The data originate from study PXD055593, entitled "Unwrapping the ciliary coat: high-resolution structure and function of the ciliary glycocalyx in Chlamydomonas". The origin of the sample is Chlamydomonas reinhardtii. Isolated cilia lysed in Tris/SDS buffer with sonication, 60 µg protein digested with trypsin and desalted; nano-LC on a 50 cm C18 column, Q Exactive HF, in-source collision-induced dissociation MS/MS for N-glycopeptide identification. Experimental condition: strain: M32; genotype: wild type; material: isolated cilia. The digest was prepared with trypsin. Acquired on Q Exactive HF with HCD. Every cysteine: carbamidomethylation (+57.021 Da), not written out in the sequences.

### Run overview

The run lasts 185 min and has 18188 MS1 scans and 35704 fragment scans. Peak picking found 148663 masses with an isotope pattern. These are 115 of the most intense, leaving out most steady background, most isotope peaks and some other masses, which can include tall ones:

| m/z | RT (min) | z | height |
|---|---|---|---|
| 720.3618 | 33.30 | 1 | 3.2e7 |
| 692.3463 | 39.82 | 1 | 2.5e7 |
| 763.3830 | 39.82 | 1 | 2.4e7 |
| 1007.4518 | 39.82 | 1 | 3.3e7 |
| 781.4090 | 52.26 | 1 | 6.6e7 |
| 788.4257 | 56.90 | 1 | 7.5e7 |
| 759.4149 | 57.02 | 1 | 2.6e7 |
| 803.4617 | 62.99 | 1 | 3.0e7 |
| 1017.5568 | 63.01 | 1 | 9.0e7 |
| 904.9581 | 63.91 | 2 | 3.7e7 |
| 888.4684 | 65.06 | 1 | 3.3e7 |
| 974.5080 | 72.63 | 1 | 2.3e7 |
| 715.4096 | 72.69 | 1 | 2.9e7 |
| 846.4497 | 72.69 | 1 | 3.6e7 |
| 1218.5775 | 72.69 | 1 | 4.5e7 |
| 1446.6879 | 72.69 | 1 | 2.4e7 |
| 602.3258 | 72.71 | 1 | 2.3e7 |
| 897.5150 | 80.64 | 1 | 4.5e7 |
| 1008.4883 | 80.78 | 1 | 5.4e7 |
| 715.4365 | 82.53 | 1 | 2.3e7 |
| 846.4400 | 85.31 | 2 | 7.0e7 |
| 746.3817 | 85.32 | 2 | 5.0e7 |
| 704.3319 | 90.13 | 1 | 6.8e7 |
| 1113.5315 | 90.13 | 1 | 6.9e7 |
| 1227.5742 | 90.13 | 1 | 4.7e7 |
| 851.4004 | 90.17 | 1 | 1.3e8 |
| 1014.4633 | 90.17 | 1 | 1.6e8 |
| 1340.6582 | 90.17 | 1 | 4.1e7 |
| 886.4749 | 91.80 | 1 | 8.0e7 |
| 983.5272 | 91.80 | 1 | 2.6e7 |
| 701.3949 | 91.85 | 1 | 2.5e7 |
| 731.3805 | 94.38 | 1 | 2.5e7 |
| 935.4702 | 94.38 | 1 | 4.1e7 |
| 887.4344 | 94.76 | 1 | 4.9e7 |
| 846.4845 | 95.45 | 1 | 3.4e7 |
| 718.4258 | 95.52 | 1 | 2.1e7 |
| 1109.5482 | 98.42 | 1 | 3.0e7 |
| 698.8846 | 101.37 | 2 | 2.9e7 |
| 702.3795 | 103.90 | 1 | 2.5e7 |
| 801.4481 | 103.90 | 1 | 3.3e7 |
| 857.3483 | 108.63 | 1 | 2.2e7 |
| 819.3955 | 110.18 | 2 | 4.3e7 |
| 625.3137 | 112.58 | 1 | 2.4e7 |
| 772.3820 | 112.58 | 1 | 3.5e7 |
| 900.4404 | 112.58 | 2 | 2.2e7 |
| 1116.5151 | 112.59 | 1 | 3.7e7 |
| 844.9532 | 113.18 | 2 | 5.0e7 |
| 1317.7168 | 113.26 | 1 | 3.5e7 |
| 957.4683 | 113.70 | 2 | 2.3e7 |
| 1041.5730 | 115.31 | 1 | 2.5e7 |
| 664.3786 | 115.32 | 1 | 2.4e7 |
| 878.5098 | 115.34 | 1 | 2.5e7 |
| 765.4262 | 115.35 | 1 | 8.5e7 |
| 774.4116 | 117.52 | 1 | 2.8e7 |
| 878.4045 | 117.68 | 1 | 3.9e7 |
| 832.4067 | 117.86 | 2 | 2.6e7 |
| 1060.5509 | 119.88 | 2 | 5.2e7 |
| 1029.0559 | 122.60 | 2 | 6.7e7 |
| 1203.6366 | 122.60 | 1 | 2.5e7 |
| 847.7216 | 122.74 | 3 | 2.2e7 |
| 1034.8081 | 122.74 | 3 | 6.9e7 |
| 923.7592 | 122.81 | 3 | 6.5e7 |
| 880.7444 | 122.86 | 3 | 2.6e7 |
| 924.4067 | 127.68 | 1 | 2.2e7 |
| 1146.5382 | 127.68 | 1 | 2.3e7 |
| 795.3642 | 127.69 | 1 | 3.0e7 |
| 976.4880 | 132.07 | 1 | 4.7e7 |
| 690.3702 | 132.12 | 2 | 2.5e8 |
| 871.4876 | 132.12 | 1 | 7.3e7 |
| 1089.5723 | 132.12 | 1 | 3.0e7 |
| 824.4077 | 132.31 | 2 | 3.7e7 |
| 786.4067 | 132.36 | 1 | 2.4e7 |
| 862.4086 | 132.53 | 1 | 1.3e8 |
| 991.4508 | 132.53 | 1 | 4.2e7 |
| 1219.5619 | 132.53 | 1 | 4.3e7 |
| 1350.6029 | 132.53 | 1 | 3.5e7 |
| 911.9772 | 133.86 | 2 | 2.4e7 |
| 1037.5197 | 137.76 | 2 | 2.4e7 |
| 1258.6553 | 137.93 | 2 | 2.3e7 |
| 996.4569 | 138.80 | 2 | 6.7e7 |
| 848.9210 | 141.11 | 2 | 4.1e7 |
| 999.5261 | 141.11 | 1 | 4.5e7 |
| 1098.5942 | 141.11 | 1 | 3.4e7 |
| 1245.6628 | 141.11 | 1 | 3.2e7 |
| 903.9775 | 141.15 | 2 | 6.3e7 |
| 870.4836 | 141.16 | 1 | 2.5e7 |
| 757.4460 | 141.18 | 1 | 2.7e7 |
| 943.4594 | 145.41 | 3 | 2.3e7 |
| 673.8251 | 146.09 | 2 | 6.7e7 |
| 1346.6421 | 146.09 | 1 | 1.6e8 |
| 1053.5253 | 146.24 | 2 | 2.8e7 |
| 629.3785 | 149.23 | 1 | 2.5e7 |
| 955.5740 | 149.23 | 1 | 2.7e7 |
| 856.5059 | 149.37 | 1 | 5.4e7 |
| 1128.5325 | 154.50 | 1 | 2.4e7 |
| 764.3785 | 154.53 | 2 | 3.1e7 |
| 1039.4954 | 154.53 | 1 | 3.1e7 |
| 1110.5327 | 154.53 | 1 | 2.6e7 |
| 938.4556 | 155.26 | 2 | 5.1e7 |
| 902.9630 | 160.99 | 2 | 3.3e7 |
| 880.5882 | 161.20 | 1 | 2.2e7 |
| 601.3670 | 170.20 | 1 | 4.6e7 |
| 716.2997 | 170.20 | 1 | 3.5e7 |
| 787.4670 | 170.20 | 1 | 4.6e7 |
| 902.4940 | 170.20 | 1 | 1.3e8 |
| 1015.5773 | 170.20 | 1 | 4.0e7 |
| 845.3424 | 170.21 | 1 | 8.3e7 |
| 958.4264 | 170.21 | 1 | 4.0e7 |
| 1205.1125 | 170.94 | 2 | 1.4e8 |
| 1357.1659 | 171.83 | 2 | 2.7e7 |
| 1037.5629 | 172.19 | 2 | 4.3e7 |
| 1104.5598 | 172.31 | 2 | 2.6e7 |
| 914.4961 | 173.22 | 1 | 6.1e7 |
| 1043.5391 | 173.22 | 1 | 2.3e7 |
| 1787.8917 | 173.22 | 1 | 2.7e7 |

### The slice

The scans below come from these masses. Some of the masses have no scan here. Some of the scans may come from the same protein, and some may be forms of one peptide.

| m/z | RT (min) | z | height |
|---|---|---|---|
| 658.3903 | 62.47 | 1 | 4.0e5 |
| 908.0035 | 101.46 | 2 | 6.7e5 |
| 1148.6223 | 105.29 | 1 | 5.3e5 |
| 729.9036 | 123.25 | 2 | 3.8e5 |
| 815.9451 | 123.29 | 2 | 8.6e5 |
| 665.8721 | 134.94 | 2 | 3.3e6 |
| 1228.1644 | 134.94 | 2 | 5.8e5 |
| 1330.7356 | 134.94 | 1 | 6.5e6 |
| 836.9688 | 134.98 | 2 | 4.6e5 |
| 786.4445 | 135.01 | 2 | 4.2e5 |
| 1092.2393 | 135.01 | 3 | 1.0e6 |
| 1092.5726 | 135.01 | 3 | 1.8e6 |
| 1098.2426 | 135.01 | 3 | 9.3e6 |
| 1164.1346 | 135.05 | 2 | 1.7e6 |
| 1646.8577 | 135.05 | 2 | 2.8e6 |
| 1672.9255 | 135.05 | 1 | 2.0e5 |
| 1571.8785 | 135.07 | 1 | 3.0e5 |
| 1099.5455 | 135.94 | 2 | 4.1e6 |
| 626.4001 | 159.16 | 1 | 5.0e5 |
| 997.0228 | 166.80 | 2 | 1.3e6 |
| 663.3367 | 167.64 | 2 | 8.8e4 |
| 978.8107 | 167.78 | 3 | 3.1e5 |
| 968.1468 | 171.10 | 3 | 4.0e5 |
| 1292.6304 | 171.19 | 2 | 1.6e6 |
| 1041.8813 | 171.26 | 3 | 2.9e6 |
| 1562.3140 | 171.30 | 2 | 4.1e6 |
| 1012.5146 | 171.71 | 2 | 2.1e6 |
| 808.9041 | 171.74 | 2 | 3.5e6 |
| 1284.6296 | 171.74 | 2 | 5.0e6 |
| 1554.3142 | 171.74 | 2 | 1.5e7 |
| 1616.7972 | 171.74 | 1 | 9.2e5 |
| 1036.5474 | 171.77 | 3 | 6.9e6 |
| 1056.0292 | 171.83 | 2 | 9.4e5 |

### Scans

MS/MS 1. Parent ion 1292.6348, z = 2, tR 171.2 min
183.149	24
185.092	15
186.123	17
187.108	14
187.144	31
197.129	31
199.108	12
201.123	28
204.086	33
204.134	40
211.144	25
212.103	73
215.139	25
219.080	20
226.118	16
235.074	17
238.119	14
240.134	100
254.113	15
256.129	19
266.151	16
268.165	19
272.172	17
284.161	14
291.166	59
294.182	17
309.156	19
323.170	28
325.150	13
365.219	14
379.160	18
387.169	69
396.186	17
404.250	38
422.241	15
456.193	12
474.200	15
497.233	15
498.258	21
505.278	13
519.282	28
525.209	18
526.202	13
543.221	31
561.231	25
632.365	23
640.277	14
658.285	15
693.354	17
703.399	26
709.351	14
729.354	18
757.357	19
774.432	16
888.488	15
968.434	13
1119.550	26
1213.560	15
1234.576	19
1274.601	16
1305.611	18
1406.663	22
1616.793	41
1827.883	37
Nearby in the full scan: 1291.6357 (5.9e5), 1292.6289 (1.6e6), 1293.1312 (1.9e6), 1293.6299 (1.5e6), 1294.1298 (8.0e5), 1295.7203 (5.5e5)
Interpretation: PAAM[+15.9949]SSPVPNPLTADACNAALDLSGK (98%)
Peaks accounted for:
183.149 → internal PL-CO
185.092 → internal SP
186.123 → y2-H2O
187.108 → y2-NH3
187.144 → internal LT-CO
197.129 → internal PV
201.123 → internal LS
204.134 → y2
211.144 → internal PL
212.103 → internal PN
215.139 → internal LT
219.080 → internal AM[+15.9949]
235.074 → internal M[+15.9949]S
240.134 → b3
266.151 → internal SPV-H2O
284.161 → internal SPV
291.166 → y3
294.182 → internal PVP
309.156 → internal PNP
323.170 → b4-CH4SO
387.169 → b4
404.250 → y4
422.241 → internal PNPL
456.193 → b5-H2O
474.200 → b5
497.233 → b6-CH4SO
498.258 → internal PLTAD
505.278 → internal PVPNP
519.282 → y5
543.221 → b6-H2O
561.231 → b6
632.365 → y6
640.277 → b7-H2O
658.285 → b7
693.354 → b8-CH4SO
703.399 → y7
757.357 → b8
774.432 → y8
888.488 → y9
968.434 → b10
1119.550 → y11
1234.576 → y12
1305.611 → y13
1406.663 → y14
1616.793 → y16
1827.883 → y18

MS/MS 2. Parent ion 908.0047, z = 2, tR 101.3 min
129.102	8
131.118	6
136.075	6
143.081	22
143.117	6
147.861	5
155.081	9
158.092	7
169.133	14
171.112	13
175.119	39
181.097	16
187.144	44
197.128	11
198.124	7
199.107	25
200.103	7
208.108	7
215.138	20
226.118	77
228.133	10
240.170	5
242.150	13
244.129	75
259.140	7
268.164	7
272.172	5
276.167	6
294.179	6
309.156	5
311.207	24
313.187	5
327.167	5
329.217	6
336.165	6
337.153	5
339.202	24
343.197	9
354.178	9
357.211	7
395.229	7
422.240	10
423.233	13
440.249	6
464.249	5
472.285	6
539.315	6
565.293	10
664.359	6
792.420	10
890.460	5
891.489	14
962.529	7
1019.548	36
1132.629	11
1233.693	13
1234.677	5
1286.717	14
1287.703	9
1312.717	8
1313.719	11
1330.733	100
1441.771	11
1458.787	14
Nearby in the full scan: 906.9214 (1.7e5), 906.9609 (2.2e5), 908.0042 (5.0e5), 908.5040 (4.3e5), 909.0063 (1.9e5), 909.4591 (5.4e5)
Interpretation: AATIQPTIGAVQVTTSTR (99%)
Peaks accounted for:
143.081 → b2
143.117 → internal IG-CO
158.092 → y1-NH3
171.112 → internal IG
175.119 → y1
181.097 → internal PT-H2O
187.144 → internal TI-CO
197.128 → internal TI-H2O
199.107 → internal PT
215.138 → internal TI
226.118 → b3-H2O
228.133 → internal VQ
242.150 → internal IQ
244.129 → b3
259.140 → y2-NH3
276.167 → y2
309.156 → internal QPT-H2O
327.167 → internal QPT
329.217 → a4
339.202 → b4-H2O
343.197 → internal TIQ
357.211 → b4
440.249 → internal TIQP
464.249 → y4
539.315 → internal PTIGAV
565.293 → y5
664.359 → y6
792.420 → y7
891.489 → y8
962.529 → y9
1019.548 → y10
1132.629 → y11
1312.717 → y13-H2O
1313.719 → y13-NH3
1330.733 → y13
1441.771 → y14-NH3
1458.787 → y14

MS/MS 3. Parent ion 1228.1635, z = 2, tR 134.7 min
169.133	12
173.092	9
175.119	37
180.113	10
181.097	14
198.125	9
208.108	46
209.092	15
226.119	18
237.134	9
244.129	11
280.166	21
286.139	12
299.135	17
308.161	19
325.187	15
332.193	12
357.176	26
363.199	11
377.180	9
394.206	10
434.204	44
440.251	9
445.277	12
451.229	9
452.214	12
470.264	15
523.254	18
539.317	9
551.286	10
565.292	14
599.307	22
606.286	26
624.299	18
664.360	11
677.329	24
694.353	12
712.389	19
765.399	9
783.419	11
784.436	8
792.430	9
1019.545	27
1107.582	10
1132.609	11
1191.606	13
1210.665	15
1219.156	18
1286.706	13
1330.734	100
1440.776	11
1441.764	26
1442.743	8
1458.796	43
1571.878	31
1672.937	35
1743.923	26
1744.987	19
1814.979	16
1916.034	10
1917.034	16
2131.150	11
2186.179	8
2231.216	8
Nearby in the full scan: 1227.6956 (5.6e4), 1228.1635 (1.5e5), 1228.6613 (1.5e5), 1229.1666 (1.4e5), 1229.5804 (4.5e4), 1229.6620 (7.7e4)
Against scan 2, the neutral mass is about 640.32 Da heavier. Shared peaks include scan 2's y1, y5, y6, y7, y10, y13 and y14.
Interpretation: QPVSGATAATIQPTIGAVQVTTSTR (99%)
Peaks accounted for:
173.092 → internal AT
175.119 → y1
198.125 → a2
208.108 → b2-H2O
209.092 → b2-NH3
226.119 → b2
244.129 → internal VSG
308.161 → b3-NH3
325.187 → b3
363.199 → y3
394.206 → b4-H2O
440.251 → internal TIQP
451.229 → b5-H2O
452.214 → b5-NH3
523.254 → b6-NH3
539.317 → internal PTIGAV
565.292 → y5
624.299 → b7-NH3
664.360 → y6
694.353 → b8-H2O
765.399 → b9-H2O
792.430 → y7
1019.545 → y10
1107.582 → b12-H2O
1219.156 → parent-H2O²⁺
1330.734 → y13
1440.776 → y14-H2O
1441.764 → y14-NH3
1458.796 → y14
1571.878 → y15
1672.937 → y16
1814.979 → y18
1916.034 → y19
1917.034 → y19 M+1
2131.150 → y22

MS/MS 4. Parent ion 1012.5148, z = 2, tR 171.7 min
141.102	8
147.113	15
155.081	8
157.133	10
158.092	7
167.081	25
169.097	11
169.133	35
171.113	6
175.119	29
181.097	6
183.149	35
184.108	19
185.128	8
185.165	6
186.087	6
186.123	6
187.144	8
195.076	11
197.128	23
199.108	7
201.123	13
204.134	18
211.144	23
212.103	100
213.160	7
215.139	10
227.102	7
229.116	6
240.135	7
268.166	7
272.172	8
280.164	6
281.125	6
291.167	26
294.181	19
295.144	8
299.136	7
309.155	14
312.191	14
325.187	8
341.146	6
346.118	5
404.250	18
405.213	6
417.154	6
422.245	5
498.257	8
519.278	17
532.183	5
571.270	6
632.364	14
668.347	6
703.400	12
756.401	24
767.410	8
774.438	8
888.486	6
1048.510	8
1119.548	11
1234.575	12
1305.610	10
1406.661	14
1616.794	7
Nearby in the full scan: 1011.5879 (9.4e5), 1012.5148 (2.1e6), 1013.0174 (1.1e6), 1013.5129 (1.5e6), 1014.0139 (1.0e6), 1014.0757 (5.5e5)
Relative to scan 1, the neutral mass is about 560.24 Da lighter. Shared peaks include scan 1's y7, y8, y9, y11, y12, y13, y14 and y16.
Interpretation: PVPNPLTADACNAALDLSGK (99%)
Peaks accounted for:
147.113 → y1
169.133 → a2
186.123 → y2-H2O
197.128 → b2
204.134 → y2
291.167 → y3
294.181 → b3
309.155 → internal PNP
312.191 → internal PLT
325.187 → internal NPL
346.118 → internal ACN
404.250 → y4
417.154 → internal ACNA
498.257 → internal PLTAD
519.278 → y5
632.364 → y6
703.400 → y7
774.438 → y8
888.486 → y9
1048.510 → y10
1119.548 → y11
1234.575 → y12
1305.610 → y13
1406.661 → y14
1616.794 → y16

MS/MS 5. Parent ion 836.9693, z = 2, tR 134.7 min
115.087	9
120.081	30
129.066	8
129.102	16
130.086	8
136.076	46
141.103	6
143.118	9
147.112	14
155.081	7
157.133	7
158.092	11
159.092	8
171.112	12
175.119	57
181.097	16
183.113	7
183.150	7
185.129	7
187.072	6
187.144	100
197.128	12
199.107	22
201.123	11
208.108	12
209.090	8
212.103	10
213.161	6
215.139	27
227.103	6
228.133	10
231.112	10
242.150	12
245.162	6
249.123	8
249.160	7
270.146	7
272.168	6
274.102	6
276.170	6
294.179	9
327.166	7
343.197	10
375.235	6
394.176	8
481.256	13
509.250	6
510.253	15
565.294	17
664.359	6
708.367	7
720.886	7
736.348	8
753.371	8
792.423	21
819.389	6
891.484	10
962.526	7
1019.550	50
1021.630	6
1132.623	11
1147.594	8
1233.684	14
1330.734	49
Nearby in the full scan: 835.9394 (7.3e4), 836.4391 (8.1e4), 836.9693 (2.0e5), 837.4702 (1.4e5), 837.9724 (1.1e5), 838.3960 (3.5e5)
Compared with scan 2, the neutral mass is about 142.07 Da lighter. The peaks in common include scan 2's y5, y6, y7, y8, y9, y10, y11 and y13. Moved by the same mass: scan 2's b4 to 215.139 (b2 here).
Interpretation: TIQPTIGAVQVTTSTR (99%)
Peaks accounted for:
129.066 → internal GA
143.118 → internal IG-CO
158.092 → y1-NH3
171.112 → internal IG
175.119 → y1
181.097 → internal PT-H2O
183.113 → internal VT-H2O
187.144 → a2
197.128 → b2-H2O
199.107 → internal PT
201.123 → internal VT
215.139 → b2
228.133 → internal VQ
242.150 → internal IQ
276.170 → y2
327.166 → internal QPT
343.197 → b3
565.294 → y5
664.359 → y6
720.886 → y14-H2O²⁺
792.423 → y7
891.484 → y8
962.526 → y9
1019.550 → y10
1132.623 → y11
1233.684 → y12
1330.734 → y13

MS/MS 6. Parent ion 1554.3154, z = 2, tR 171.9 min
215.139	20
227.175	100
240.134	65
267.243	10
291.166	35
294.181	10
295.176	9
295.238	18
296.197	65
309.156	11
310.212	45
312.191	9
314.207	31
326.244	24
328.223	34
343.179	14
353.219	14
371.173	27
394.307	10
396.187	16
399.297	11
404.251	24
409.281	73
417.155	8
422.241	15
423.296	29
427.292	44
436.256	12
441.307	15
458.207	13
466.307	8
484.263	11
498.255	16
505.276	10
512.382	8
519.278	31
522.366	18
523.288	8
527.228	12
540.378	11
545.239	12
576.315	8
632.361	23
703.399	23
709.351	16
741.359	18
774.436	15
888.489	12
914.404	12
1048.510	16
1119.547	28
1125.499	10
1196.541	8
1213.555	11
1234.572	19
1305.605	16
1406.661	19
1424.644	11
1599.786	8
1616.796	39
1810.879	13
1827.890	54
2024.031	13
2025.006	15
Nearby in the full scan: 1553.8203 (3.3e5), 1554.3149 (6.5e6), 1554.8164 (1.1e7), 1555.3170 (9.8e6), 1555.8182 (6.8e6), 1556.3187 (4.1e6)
Relative to scan 4, this peptide measures about 1083.60 Da heavier. The two peak together, so the shorter may have broken off the longer in the ion source. The peaks in common include that scan's y7, y8, y10, y11, y12, y13, y14 and y16.
Interpretation: LLVTLPAAMSSPVPNPLTADACNAALDLSGK (99%)
Peaks accounted for:
215.139 → internal TL
227.175 → b2
240.134 → internal PAA
291.166 → y3
294.181 → internal PVP
296.197 → internal LVT-H2O
309.156 → internal PNP
312.191 → internal TLP
314.207 → internal LVT
326.244 → b3
353.219 → internal LPAA
371.173 → internal PAAM
399.297 → a4
404.251 → y4
409.281 → b4-H2O
417.155 → internal ACNA
422.241 → internal PNPL
427.292 → b4
458.207 → internal PAAMS
498.255 → internal PLTAD
505.276 → internal PVPNP
512.382 → a5
519.278 → y5
522.366 → b5-H2O
523.288 → internal PNPLT
540.378 → b5
545.239 → internal PAAMSS
632.361 → y6
703.399 → y7
774.436 → y8
1048.510 → y10
1119.547 → y11
1234.572 → y12
1305.605 → y13
1406.661 → y14
1616.796 → y16
1810.879 → y18-NH3
1827.890 → y18

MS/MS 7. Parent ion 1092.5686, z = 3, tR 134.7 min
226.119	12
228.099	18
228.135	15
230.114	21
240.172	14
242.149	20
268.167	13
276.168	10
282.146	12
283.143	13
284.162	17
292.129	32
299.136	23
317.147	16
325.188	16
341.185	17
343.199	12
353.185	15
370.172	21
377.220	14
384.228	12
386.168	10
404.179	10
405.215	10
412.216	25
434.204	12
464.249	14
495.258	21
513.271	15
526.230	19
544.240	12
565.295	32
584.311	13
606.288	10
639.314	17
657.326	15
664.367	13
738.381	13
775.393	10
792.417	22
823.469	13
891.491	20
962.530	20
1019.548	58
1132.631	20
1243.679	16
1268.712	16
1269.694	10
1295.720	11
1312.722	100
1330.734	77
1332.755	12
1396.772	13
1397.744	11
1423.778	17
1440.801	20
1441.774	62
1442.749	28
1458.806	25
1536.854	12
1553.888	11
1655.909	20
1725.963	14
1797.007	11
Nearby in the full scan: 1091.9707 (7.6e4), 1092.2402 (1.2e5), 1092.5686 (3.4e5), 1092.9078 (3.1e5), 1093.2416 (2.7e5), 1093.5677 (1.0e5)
Interpretation: GTSSTGALYQ[-17.0265]PVSGATAATIQPTIGAVQVTTSTR (25%) / GTSSTGALYQPVSGATAATIQ[-17.0265]PTIGAVQVTTSTR (10%) / anything else (65%)
Localization is not certain.
Peaks accounted for (top candidate):
226.119 → internal QP
228.099 → b3-H2O
228.135 → internal VQ
230.114 → internal TGA
242.149 → internal IQ
276.168 → y2
284.162 → internal PVS
317.147 → internal STGA
325.188 → internal TIQ-H2O
341.185 → internal PVSG
343.199 → internal TIQ
405.215 → internal GALY
464.249 → y4
513.271 → internal PVSGAT
544.240 → b7-H2O
565.295 → y5
657.326 → b8-H2O
664.367 → y6
775.393 → y7-NH3
792.417 → y7
891.491 → y8
962.530 → y9
1019.548 → y10
1132.631 → y11
1312.722 → y13-H2O
1330.734 → y13
1440.801 → y14-H2O
1441.774 → y14-NH3
1458.806 → y14
1553.888 → y15-H2O
1655.909 → y16-NH3
1725.963 → y17-H2O
1797.007 → y18-H2O

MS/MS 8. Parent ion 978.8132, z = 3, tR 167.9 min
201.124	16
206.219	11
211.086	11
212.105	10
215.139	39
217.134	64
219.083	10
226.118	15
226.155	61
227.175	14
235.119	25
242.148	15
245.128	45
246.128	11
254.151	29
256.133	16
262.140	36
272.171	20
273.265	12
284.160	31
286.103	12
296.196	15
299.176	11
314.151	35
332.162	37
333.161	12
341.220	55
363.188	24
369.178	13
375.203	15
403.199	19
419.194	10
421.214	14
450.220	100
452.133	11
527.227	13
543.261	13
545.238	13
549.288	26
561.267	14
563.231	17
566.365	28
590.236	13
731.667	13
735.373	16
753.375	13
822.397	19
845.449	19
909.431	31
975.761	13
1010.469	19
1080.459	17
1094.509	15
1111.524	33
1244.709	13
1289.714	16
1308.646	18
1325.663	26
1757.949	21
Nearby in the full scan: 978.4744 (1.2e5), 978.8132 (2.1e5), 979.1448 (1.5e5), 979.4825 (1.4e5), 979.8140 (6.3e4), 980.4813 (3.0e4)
Interpretation: ASPFSACTLSTDGLTVTLTTSSWVSTDK with an M+1 precursor (90%)
Peaks accounted for:
256.133 → b3
262.140 → y2
314.151 → internal SPF-H2O
332.162 → internal SPF
363.188 → y3
375.203 → a4
403.199 → b4
419.194 → internal SPFS
450.220 → y4
543.261 → b6-H2O
549.288 → y5
561.267 → b6
563.231 → internal PFSAC
735.373 → y6
822.397 → y7
909.431 → y8
1010.469 → y9
1094.509 → y10-NH3
1111.524 → y10
1308.646 → y12-NH3
1325.663 → y12

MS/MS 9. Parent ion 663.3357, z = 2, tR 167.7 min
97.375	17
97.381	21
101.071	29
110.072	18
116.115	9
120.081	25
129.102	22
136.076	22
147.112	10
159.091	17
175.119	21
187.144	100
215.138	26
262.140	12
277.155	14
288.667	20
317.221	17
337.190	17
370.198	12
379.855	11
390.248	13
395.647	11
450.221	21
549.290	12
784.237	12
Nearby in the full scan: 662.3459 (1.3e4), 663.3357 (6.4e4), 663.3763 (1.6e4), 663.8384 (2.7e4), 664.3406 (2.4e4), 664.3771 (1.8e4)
Interpretation: TLTTSSWVSTDK (90%)
Peaks accounted for:
129.102 → y1-H2O
147.112 → y1
159.091 → immonium W
187.144 → a2
215.138 → b2
262.140 → y2
450.221 → y4
549.290 → y5

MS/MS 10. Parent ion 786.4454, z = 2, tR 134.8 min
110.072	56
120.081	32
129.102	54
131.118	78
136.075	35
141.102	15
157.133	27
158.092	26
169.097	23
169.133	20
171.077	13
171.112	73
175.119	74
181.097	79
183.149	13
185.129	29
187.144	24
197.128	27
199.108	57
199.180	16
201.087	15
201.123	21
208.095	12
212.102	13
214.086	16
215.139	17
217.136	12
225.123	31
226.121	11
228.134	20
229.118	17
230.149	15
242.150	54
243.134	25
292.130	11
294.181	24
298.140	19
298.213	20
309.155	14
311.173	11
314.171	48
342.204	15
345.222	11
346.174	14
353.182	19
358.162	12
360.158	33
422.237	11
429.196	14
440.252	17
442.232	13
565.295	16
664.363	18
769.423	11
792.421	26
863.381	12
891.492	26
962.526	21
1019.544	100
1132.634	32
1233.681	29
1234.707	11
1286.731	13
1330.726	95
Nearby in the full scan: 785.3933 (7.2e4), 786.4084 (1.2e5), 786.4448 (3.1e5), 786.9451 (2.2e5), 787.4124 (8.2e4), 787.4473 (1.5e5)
Relative to scan 5, this peptide measures about 101.05 Da lighter. The peaks in common include scan 5's y6, y7, y8, y9, y10, y11, y12 and y13. Moved by the same mass: scan 5's b3 to 242.150 (b2 here).
Interpretation: IQPTIGAVQVTTSTR (99%)
Peaks accounted for:
158.092 → y1-NH3
175.119 → y1
225.123 → b2-NH3
228.134 → internal GAV
242.150 → b2
346.174 → y3-NH3
422.237 → b4-H2O
440.252 → b4
565.295 → y5
664.363 → y6
792.421 → y7
891.492 → y8
962.526 → y9
1019.544 → y10
1132.634 → y11
1233.681 → y12
1330.726 → y13

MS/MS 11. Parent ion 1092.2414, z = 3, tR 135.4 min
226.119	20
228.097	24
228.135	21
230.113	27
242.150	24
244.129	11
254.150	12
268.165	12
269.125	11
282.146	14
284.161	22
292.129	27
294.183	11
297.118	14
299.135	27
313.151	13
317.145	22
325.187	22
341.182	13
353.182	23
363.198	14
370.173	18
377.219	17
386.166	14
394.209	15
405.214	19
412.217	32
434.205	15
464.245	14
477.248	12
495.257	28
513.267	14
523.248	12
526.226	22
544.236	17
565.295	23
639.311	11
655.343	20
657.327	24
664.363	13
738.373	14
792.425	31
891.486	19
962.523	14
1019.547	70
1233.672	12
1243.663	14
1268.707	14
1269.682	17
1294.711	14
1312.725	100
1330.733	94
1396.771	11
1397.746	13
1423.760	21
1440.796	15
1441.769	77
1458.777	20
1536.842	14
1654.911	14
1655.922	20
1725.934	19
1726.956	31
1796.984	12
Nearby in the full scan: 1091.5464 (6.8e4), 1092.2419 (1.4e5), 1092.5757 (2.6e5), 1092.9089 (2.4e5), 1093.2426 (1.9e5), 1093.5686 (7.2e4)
Interpretation: no confident match

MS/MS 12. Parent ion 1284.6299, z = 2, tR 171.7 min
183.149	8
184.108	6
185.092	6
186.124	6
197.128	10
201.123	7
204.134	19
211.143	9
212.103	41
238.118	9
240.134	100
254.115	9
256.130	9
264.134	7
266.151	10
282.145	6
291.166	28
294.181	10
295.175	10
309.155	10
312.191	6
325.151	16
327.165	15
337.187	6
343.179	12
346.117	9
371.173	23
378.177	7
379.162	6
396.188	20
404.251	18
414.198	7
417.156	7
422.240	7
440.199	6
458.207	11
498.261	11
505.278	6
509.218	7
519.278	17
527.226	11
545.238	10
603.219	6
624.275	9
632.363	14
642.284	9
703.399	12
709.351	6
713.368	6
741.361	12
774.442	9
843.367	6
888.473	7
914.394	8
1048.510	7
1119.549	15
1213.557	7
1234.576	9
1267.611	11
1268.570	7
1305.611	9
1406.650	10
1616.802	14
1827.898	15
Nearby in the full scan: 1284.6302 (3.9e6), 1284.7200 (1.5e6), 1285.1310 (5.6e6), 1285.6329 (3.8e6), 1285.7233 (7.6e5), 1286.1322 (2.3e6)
Relative to scan 1, the neutral mass is about 16.01 Da lighter. Shared peaks include that scan's y8, y9, y11, y12, y13, y14, y16 and y18. Shifted by that mass: that scan's b7 to 642.284, b8 to 741.361.
Interpretation: PAAMSSPVPNPLTADACNAALDLSGK (99%)
Peaks accounted for:
183.149 → internal PL-CO
184.108 → internal PN-CO
185.092 → internal SP
186.124 → y2-H2O
197.128 → internal PV
201.123 → internal LS
204.134 → y2
211.143 → internal PL
212.103 → internal PN
240.134 → b3
291.166 → y3
294.181 → internal PVP
309.155 → internal PNP
312.191 → internal PLT
343.179 → a4
346.117 → internal ACN
371.173 → b4
404.251 → y4
417.156 → internal ACNA
422.240 → internal PNPL
440.199 → b5-H2O
458.207 → b5
505.278 → internal PVPNP
519.278 → y5
527.226 → b6-H2O
545.238 → b6
624.275 → b7-H2O
632.363 → y6
642.284 → b7
703.399 → y7
713.368 → a8
741.361 → b8
774.442 → y8
888.473 → y9
1048.510 → y10
1119.549 → y11
1234.576 → y12
1305.611 → y13
1406.650 → y14
1616.802 → y16
1827.898 → y18

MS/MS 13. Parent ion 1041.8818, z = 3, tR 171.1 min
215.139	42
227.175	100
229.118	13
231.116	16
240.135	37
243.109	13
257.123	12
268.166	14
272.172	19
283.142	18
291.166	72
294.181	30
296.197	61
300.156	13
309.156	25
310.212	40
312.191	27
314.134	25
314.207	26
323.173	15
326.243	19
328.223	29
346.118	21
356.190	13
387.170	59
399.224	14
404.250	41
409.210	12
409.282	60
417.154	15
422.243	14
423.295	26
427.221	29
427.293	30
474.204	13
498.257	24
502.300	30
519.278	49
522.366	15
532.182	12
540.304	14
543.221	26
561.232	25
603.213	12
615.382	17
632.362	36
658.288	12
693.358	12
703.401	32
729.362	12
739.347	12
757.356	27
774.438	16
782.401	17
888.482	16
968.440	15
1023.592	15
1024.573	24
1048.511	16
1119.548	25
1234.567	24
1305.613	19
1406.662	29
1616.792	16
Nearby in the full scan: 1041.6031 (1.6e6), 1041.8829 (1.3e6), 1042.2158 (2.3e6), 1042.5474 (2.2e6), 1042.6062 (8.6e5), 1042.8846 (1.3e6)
Compared with scan 6, the neutral mass is about 16.01 Da heavier. The peaks in common include that scan's y7, y8, y10, y11, y12, y13, y14 and y16.
Interpretation: LLVTLPAAM[+15.9949]SSPVPNPLTADACNAALDLSGK (99%)
Peaks accounted for:
227.175 → b2
240.135 → internal PAA
257.123 → internal NAA
291.166 → y3
294.181 → internal PVP
296.197 → internal LVT-H2O
300.156 → internal ALD
309.156 → internal PNP
312.191 → internal TLP
314.207 → internal LVT
326.243 → b3
346.118 → internal ACN
387.170 → internal PAAM[+15.9949]
404.250 → y4
409.282 → b4-H2O
417.154 → internal ACNA
422.243 → internal PNPL
427.293 → b4
474.204 → internal PAAM[+15.9949]S
498.257 → internal PLTAD
519.278 → y5
522.366 → b5-H2O
561.232 → internal PAAM[+15.9949]SS
632.362 → y6
703.401 → y7
774.438 → y8
888.482 → y9
1048.511 → y10
1119.548 → y11
1234.567 → y12
1305.613 → y13
1406.662 → y14
1616.792 → y16

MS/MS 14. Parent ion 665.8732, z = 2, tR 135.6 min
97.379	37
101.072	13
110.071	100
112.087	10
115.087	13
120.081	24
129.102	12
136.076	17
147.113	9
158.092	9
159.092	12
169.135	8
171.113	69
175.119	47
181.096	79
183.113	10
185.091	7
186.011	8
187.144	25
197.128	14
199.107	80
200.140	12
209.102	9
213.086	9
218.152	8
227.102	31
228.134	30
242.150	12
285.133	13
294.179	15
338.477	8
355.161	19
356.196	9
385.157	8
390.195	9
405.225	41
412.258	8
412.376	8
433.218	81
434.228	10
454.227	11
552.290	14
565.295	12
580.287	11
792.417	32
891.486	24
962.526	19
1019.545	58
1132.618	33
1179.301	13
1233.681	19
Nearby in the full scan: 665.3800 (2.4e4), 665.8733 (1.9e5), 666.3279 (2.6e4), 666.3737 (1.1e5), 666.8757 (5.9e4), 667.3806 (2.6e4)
Relative to scan 10, this peptide measures about 241.14 Da lighter. Recurring here: scan 10's y1, y5, y7, y8, y9, y10, y11 and y12. Moved by the same mass: scan 10's b4 to 199.107 (b2 here).
Interpretation: PTIGAVQVTTSTR (99%)
Peaks accounted for:
101.072 → immonium Q
112.087 → immonium R-NH3
158.092 → y1-NH3
171.113 → a2
175.119 → y1
181.096 → b2-H2O
199.107 → b2
200.140 → internal VQ-CO
228.134 → internal VQ
242.150 → internal IGA
294.179 → b3-H2O
565.295 → y5
792.417 → y7
891.486 → y8
962.526 → y9
1019.545 → y10
1132.618 → y11
1233.681 → y12

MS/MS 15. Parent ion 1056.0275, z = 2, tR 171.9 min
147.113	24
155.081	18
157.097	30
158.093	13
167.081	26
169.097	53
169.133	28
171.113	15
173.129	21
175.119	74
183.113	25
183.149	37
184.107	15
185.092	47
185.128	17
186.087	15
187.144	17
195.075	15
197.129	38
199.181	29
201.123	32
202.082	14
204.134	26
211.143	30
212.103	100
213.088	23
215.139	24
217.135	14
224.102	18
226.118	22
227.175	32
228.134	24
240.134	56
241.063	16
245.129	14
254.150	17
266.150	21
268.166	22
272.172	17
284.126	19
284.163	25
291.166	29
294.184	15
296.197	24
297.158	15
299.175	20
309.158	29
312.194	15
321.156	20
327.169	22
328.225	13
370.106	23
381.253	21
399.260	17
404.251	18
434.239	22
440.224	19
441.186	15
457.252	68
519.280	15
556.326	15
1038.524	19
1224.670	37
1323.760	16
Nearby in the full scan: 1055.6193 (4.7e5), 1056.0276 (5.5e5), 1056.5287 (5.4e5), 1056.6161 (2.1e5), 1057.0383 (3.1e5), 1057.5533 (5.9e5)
Compared with scan 4, the neutral mass is about 87.03 Da heavier. The peaks in common include scan 4's y1, y2, y3, y4 and y5. Moved by the same mass: that scan's b2 to 284.163 (b3 here).
Interpretation: SPVPNPLTADACNAALDLSGK (75%) / anything else (25%)
Peaks accounted for:
147.113 → y1
157.097 → a2
167.081 → b2-H2O
185.092 → b2
204.134 → y2
266.150 → b3-H2O
284.163 → b3
291.166 → y3
404.251 → y4
519.280 → y5

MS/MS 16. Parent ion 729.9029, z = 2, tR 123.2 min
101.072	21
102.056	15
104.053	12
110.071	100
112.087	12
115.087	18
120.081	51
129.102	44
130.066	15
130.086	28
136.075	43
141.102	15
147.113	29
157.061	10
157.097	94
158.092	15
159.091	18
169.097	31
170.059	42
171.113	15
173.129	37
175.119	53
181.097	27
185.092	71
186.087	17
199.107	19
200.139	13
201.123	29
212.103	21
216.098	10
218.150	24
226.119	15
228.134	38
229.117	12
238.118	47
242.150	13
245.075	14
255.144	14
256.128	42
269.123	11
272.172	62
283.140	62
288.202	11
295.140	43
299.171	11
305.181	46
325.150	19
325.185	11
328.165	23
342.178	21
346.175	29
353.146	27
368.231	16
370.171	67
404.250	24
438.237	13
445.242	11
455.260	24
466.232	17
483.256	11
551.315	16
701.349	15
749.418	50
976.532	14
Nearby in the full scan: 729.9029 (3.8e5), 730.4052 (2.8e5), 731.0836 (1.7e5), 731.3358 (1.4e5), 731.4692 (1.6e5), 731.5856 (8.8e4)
Interpretation: SPANILNPTFVSAK (99%)
Peaks accounted for:
120.081 → immonium F
129.102 → y1-H2O
130.086 → y1-NH3
141.102 → internal PA-CO
147.113 → y1
157.097 → a2
158.092 → internal AN-CO
169.097 → internal PA
171.113 → internal PT-CO
181.097 → internal PT-H2O
185.092 → b2
186.087 → internal AN
199.107 → internal PT
200.139 → y2-H2O
201.123 → y2-NH3
212.103 → internal NP
218.150 → y2
228.134 → a3
238.118 → b3-H2O
256.128 → b3
283.140 → internal PAN
299.171 → internal ANI
305.181 → y3
325.185 → internal LNP
328.165 → internal PTF-H2O
342.178 → a4
346.175 → internal PTF
353.146 → b4-NH3
370.171 → b4
404.250 → y4
445.242 → internal PTFV
455.260 → a5
466.232 → b5-NH3
483.256 → b5
551.315 → y5
749.418 → y7

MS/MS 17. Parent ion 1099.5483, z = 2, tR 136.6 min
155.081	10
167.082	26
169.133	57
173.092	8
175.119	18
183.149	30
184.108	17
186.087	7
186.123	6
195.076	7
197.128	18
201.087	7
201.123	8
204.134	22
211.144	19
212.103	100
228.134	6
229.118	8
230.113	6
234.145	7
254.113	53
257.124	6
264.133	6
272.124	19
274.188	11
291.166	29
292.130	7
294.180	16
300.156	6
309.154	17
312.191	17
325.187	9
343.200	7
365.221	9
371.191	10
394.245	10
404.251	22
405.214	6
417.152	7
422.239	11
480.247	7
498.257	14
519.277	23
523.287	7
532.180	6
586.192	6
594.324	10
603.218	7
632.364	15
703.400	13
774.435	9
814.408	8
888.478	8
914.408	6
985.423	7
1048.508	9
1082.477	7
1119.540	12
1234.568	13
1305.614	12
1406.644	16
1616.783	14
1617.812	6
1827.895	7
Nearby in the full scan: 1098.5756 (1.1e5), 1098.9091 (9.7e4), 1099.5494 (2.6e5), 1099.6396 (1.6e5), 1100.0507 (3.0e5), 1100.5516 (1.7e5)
Against scan 4, this peptide measures about 174.07 Da heavier. Shared peaks include that scan's y8, y9, y10, y11, y12, y13, y14 and y16. Moved by the same mass: that scan's b2 to 371.191 (b4 here).
Interpretation: SSPVPNPLTADACNAALDLSGK (99%)
Peaks accounted for:
186.123 → y2-H2O
204.134 → y2
254.113 → b3-H2O
257.124 → internal NAA
272.124 → b3
291.166 → y3
294.180 → internal PVP
300.156 → internal ALD
309.154 → internal PNP
312.191 → internal PLT
325.187 → internal NPL
343.200 → a4
371.191 → b4
404.251 → y4
417.152 → internal ACNA
422.239 → internal PNPL
498.257 → internal PLTAD
519.277 → y5
523.287 → internal PNPLT
594.324 → internal PNPLTA
632.364 → y6
703.400 → y7
774.435 → y8
888.478 → y9
1048.508 → y10
1119.540 → y11
1234.568 → y12
1305.614 → y13
1406.644 → y14
1616.783 → y16
1827.895 → y18

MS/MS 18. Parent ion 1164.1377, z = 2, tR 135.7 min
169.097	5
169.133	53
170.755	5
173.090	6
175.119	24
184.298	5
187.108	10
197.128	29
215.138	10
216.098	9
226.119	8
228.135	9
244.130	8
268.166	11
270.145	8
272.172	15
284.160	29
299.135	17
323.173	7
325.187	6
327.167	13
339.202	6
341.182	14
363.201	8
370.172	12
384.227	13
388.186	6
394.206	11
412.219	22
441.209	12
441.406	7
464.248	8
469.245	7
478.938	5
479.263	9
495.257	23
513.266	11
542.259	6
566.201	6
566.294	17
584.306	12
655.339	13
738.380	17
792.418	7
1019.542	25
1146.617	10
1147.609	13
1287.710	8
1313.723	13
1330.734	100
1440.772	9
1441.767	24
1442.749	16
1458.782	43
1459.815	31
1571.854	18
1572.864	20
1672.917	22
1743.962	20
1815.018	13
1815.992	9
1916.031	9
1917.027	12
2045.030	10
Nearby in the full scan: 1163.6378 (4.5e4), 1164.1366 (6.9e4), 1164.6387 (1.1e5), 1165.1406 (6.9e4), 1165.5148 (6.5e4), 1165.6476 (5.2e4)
Compared with scan 3, this peptide measures about 128.05 Da lighter. Recurring here: scan 3's y3, y7, y10, y13, y14, y15, y16 and y19.
Interpretation: PVSGATAATIQPTIGAVQVTTSTR (99%)
Peaks accounted for:
169.097 → internal VS-H2O
169.133 → a2
173.090 → internal AT
175.119 → y1
187.108 → internal VS
197.128 → b2
215.138 → internal TI
216.098 → internal SGA
226.119 → internal QP
228.135 → internal VQ
244.130 → internal VSG
284.160 → b3
323.173 → b4-H2O
327.167 → internal QPT
339.202 → internal IQP
341.182 → b4
363.201 → y3
384.227 → a5
394.206 → b5-H2O
412.219 → b5
464.248 → y4
495.257 → b6-H2O
513.266 → b6
566.294 → b7-H2O
584.306 → b7
655.339 → b8
738.380 → b9-H2O
792.418 → y7
1019.542 → y10
1313.723 → y13-NH3
1330.734 → y13
1440.772 → y14-H2O
1441.767 → y14-NH3
1458.782 → y14
1571.854 → y15
1572.864 → y15 M+1
1672.917 → y16
1743.962 → y17
1815.018 → y18
1916.031 → y19
1917.027 → y19 M+1

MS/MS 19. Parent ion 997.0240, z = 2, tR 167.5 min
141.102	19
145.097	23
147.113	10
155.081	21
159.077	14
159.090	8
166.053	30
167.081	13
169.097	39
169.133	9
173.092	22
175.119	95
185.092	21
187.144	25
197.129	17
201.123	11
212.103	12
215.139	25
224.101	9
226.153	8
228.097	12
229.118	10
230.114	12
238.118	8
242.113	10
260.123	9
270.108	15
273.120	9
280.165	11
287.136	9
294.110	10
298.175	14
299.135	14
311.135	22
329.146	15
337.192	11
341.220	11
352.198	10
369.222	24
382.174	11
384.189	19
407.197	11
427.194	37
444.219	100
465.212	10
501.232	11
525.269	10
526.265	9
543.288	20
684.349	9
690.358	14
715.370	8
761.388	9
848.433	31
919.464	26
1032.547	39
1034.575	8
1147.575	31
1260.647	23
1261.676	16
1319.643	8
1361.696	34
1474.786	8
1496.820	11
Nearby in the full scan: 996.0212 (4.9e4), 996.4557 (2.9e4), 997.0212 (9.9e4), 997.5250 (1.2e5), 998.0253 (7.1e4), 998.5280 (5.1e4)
Interpretation: TASGTTLTLDLASAFVPGDR (99%)
Peaks accounted for:
145.097 → a2
155.081 → b2-H2O
159.077 → internal AS
169.133 → internal VP-CO
173.092 → b2
175.119 → y1
187.144 → internal TL-CO
197.129 → internal VP
201.123 → internal LD-CO
212.103 → internal ASA-H2O
215.139 → internal TL
229.118 → internal LD
230.114 → internal ASA
242.113 → b3-H2O
260.123 → b3
270.108 → internal PGD
273.120 → y2-NH3
299.135 → b4-H2O
427.194 → y4-NH3
444.219 → y4
501.232 → b6-H2O
525.269 → y5-H2O
526.265 → y5-NH3
543.288 → y5
690.358 → y6
715.370 → b8-H2O
761.388 → y7
848.433 → y8
919.464 → y9
1032.547 → y10
1147.575 → y11
1260.647 → y12
1361.696 → y13
1474.786 → y14

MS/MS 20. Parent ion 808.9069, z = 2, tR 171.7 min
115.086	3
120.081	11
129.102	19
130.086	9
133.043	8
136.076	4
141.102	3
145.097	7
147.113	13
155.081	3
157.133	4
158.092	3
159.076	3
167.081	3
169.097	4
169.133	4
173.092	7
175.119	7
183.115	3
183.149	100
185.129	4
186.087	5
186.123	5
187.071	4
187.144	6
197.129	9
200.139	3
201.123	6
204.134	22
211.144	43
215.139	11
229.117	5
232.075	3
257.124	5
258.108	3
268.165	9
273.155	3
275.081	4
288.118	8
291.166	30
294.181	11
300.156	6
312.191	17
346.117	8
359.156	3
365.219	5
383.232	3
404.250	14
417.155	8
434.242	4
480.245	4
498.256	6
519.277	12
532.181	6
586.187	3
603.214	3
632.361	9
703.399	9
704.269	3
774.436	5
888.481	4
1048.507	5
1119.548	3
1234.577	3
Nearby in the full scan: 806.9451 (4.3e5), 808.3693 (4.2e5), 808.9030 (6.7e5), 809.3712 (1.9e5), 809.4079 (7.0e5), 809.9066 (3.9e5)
Relative to scan 4, this peptide measures about 407.22 Da lighter. The two peak together, so the shorter may have broken off the longer in the ion source. Shared peaks include that scan's y5, y6, y7, y8, y9, y10, y11 and y12.
Interpretation: PLTADACNAALDLSGK (99%)
Peaks accounted for:
129.102 → y1-H2O
130.086 → y1-NH3
133.043 → immonium C(cam)
145.097 → internal TA-CO
147.113 → y1
155.081 → internal TA-H2O
157.133 → internal AL-CO
158.092 → internal NA-CO
159.076 → internal AD-CO
173.092 → internal TA
183.149 → a2
185.129 → internal AL
186.087 → internal NA
186.123 → y2-H2O
187.071 → internal AD
187.144 → internal LT-CO
197.129 → internal LT-H2O
201.123 → internal LS
204.134 → y2
211.144 → b2
215.139 → internal LT
229.117 → internal LD
232.075 → internal AC
257.124 → internal NAA
258.108 → internal ADA
273.155 → y3-H2O
275.081 → internal CN
288.118 → internal TAD
291.166 → y3
294.181 → b3-H2O
300.156 → internal ALD
312.191 → b3
346.117 → internal ACN
359.156 → internal TADA
365.219 → b4-H2O
383.232 → b4
404.250 → y4
417.155 → internal ACNA
480.245 → b5-H2O
498.256 → b5
519.277 → y5
632.361 → y6
703.399 → y7
774.436 → y8
888.481 → y9
1048.507 → y10
1119.548 → y11
1234.577 → y12

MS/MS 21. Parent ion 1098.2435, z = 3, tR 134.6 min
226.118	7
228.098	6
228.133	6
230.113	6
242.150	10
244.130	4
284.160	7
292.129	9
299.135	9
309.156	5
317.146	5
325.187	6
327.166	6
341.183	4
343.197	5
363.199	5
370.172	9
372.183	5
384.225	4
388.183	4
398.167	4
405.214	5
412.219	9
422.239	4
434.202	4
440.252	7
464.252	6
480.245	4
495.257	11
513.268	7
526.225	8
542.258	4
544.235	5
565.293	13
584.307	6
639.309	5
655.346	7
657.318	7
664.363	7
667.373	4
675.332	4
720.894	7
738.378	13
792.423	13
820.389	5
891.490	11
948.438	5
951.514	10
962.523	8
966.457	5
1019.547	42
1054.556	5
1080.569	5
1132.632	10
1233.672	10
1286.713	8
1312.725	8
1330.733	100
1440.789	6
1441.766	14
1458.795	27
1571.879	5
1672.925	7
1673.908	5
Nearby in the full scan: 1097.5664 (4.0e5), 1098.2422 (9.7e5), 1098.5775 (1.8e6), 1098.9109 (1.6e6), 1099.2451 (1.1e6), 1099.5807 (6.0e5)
Compared with scan 3, this peptide measures about 837.40 Da heavier. The peaks in common include that scan's y5, y6, y7, y10, y13, y14, y15 and y16.
Interpretation: GTSSTGALYQPVSGATAATIQPTIGAVQVTTSTR (90%)
Peaks accounted for:
226.118 → internal QP
228.098 → b3-H2O
228.133 → internal VQ
230.113 → internal TGA
242.150 → internal IQ
244.130 → internal VSG
284.160 → internal PVS
292.129 → internal YQ
309.156 → internal QPT-H2O
317.146 → internal STGA
325.187 → internal QPV
327.166 → internal QPT
341.183 → internal PVSG
343.197 → internal TIQ
363.199 → y3
405.214 → internal LYQ
412.219 → internal QPVS
440.252 → internal TIQP
464.252 → y4
513.268 → internal PVSGAT
544.235 → b7-H2O
565.293 → y5
657.318 → b8-H2O
664.363 → y6
675.332 → b8
720.894 → y14-H2O²⁺
792.423 → y7
820.389 → b9-H2O
891.490 → y8
948.438 → b10-H2O
962.523 → y9
966.457 → b10
1019.547 → y10
1132.632 → y11
1233.672 → y12
1312.725 → y13-H2O
1330.733 → y13
1440.789 → y14-H2O
1441.766 → y14-NH3
1458.795 → y14
1571.879 → y15
1672.925 → y16

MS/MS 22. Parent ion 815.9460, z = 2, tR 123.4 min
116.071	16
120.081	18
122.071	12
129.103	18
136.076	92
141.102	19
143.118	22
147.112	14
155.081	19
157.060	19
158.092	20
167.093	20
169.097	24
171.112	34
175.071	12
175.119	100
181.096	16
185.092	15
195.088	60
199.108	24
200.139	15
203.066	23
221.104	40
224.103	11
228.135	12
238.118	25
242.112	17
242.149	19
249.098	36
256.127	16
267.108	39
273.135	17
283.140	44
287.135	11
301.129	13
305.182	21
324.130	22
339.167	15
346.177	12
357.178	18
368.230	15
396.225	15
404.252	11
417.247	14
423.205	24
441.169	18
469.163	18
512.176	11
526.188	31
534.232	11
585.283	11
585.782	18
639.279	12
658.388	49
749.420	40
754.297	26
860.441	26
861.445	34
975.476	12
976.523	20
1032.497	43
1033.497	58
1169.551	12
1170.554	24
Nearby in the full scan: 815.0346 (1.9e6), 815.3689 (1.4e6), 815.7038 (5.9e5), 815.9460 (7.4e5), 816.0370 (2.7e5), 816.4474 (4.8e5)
Against scan 16, this peptide measures about 172.09 Da heavier. Shared peaks include scan 16's y1, y3, y4 and y7. Shifted by that mass: that scan's b2 to 357.178 (b4 here).
Interpretation: ATSPANILNPTFVSAK (75%) / anything else (25%)
Peaks accounted for:
120.081 → immonium F
129.103 → y1-H2O
147.112 → y1
155.081 → b2-H2O
200.139 → y2-H2O
242.112 → b3-H2O
305.182 → y3
339.167 → b4-H2O
357.178 → b4
404.252 → y4
749.420 → y7

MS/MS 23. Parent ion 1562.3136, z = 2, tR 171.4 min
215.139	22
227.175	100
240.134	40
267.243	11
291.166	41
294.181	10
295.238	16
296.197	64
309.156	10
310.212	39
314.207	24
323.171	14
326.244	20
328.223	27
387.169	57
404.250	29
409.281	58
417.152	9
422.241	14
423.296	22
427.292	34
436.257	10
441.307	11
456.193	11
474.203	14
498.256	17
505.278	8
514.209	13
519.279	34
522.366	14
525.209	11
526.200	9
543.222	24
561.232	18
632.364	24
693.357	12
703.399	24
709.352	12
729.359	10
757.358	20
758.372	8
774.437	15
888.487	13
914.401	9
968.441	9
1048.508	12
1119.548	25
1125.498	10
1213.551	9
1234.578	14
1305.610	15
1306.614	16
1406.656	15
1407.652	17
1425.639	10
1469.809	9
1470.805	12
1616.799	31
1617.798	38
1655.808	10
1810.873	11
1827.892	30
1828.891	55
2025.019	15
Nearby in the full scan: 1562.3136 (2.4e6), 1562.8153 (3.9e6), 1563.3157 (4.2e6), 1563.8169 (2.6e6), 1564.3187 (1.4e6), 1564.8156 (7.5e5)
The same neutral mass as scan 13, at another charge and at about the same time. Shared peaks include that scan's y8, y9, y10, y11, y12, y13, y14 and y16.
Interpretation: LLVTLPAAM[+15.9949]SSPVPNPLTADACNAALDLSGK (99%)
Peaks accounted for:
215.139 → internal TL
227.175 → b2
240.134 → internal PAA
291.166 → y3
294.181 → internal PVP
296.197 → internal LVT-H2O
309.156 → internal PNP
314.207 → internal LVT
326.244 → b3
387.169 → internal PAAM[+15.9949]
404.250 → y4
409.281 → b4-H2O
417.152 → internal ACNA
422.241 → internal PNPL
427.292 → b4
474.203 → internal PAAM[+15.9949]S
498.256 → internal PLTAD
505.278 → internal PVPNP
519.279 → y5
522.366 → b5-H2O
561.232 → internal PAAM[+15.9949]SS
632.364 → y6
703.399 → y7
774.437 → y8
888.487 → y9
1048.508 → y10
1119.548 → y11
1234.578 → y12
1305.610 → y13
1306.614 → y13 M+1
1406.656 → y14
1407.652 → y14 M+1
1616.799 → y16
1617.798 → y16 M+1
1810.873 → y18-NH3
1827.892 → y18
1828.891 → y18 M+1

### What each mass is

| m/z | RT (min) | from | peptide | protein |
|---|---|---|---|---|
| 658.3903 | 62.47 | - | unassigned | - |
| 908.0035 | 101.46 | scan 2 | AATIQPTIGAVQVTTSTR | Uncharacterized protein (A0A2K3DCH9) |
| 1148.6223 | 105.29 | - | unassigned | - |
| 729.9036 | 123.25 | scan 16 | SPANILNPTFVSAK | Uncharacterized protein (A0A2K3DCH9) |
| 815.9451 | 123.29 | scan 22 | ATSPANILNPTFVSAK (uncertain) | Uncharacterized protein (A0A2K3DCH9), if the peptide is right |
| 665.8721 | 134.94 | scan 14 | PTIGAVQVTTSTR | Uncharacterized protein (A0A2K3DCH9) |
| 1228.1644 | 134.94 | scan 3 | QPVSGATAATIQPTIGAVQVTTSTR | Uncharacterized protein (A0A2K3DCH9) |
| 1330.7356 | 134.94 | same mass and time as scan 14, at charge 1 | PTIGAVQVTTSTR | Uncharacterized protein (A0A2K3DCH9) |
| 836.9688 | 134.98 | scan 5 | TIQPTIGAVQVTTSTR | Uncharacterized protein (A0A2K3DCH9) |
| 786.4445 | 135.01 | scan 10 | IQPTIGAVQVTTSTR | Uncharacterized protein (A0A2K3DCH9) |
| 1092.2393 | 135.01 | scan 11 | unassigned | - |
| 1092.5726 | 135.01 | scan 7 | GTSSTGALYQ[-17.0265]PVSGATAATIQPTIGAVQVTTSTR (only a guess) | Uncharacterized protein (A0A2K3DCH9), if the peptide is right |
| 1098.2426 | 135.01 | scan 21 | GTSSTGALYQPVSGATAATIQPTIGAVQVTTSTR | Uncharacterized protein (A0A2K3DCH9) |
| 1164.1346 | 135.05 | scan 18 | PVSGATAATIQPTIGAVQVTTSTR | Uncharacterized protein (A0A2K3DCH9) |
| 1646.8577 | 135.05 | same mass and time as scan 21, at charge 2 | GTSSTGALYQPVSGATAATIQPTIGAVQVTTSTR | Uncharacterized protein (A0A2K3DCH9) |
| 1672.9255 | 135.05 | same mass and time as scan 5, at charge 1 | TIQPTIGAVQVTTSTR | Uncharacterized protein (A0A2K3DCH9) |
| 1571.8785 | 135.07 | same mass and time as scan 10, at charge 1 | IQPTIGAVQVTTSTR | Uncharacterized protein (A0A2K3DCH9) |
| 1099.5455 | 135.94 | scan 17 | SSPVPNPLTADACNAALDLSGK | Uncharacterized protein (A0A2K3DCH9) |
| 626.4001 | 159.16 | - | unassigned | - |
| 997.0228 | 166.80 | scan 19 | TASGTTLTLDLASAFVPGDR | Uncharacterized protein (A0A2K3DCH9) |
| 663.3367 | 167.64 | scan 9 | TLTTSSWVSTDK | Uncharacterized protein (A0A2K3DCH9) |
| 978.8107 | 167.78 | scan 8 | ASPFSACTLSTDGLTVTLTTSSWVSTDK with an M+1 precursor | Uncharacterized protein (A0A2K3DCH9) |
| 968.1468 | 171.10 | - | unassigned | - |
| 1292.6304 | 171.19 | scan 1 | PAAM[+15.9949]SSPVPNPLTADACNAALDLSGK | Uncharacterized protein (A0A2K3DCH9) |
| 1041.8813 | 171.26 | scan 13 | LLVTLPAAM[+15.9949]SSPVPNPLTADACNAALDLSGK | Uncharacterized protein (A0A2K3DCH9) |
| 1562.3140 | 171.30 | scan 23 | LLVTLPAAM[+15.9949]SSPVPNPLTADACNAALDLSGK | Uncharacterized protein (A0A2K3DCH9) |
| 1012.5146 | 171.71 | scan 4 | PVPNPLTADACNAALDLSGK | Uncharacterized protein (A0A2K3DCH9) |
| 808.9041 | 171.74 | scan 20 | PLTADACNAALDLSGK | Uncharacterized protein (A0A2K3DCH9) |
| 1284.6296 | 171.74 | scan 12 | PAAMSSPVPNPLTADACNAALDLSGK | Uncharacterized protein (A0A2K3DCH9) |
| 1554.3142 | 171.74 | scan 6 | LLVTLPAAMSSPVPNPLTADACNAALDLSGK | Uncharacterized protein (A0A2K3DCH9) |
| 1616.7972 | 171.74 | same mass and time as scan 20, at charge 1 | PLTADACNAALDLSGK | Uncharacterized protein (A0A2K3DCH9) |
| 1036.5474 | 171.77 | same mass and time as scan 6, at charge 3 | LLVTLPAAMSSPVPNPLTADACNAALDLSGK | Uncharacterized protein (A0A2K3DCH9) |
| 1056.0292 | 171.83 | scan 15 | SPVPNPLTADACNAALDLSGK (uncertain) | Uncharacterized protein (A0A2K3DCH9), if the peptide is right |

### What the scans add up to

- Scans 1, 2, 3, 4, 5, 6, 8, 9, 10, 12, 13, 14, 16, 17, 18, 19, 20, 21 and 23: 16 peptides of Uncharacterized protein (CHLRE_09g392867v5, A0A2K3DCH9). These scans cover residues 772-799, 905-969, 977-996 and 1023-1036 of its 4389 residues. Scans 7, 15 and 22 may belong here too.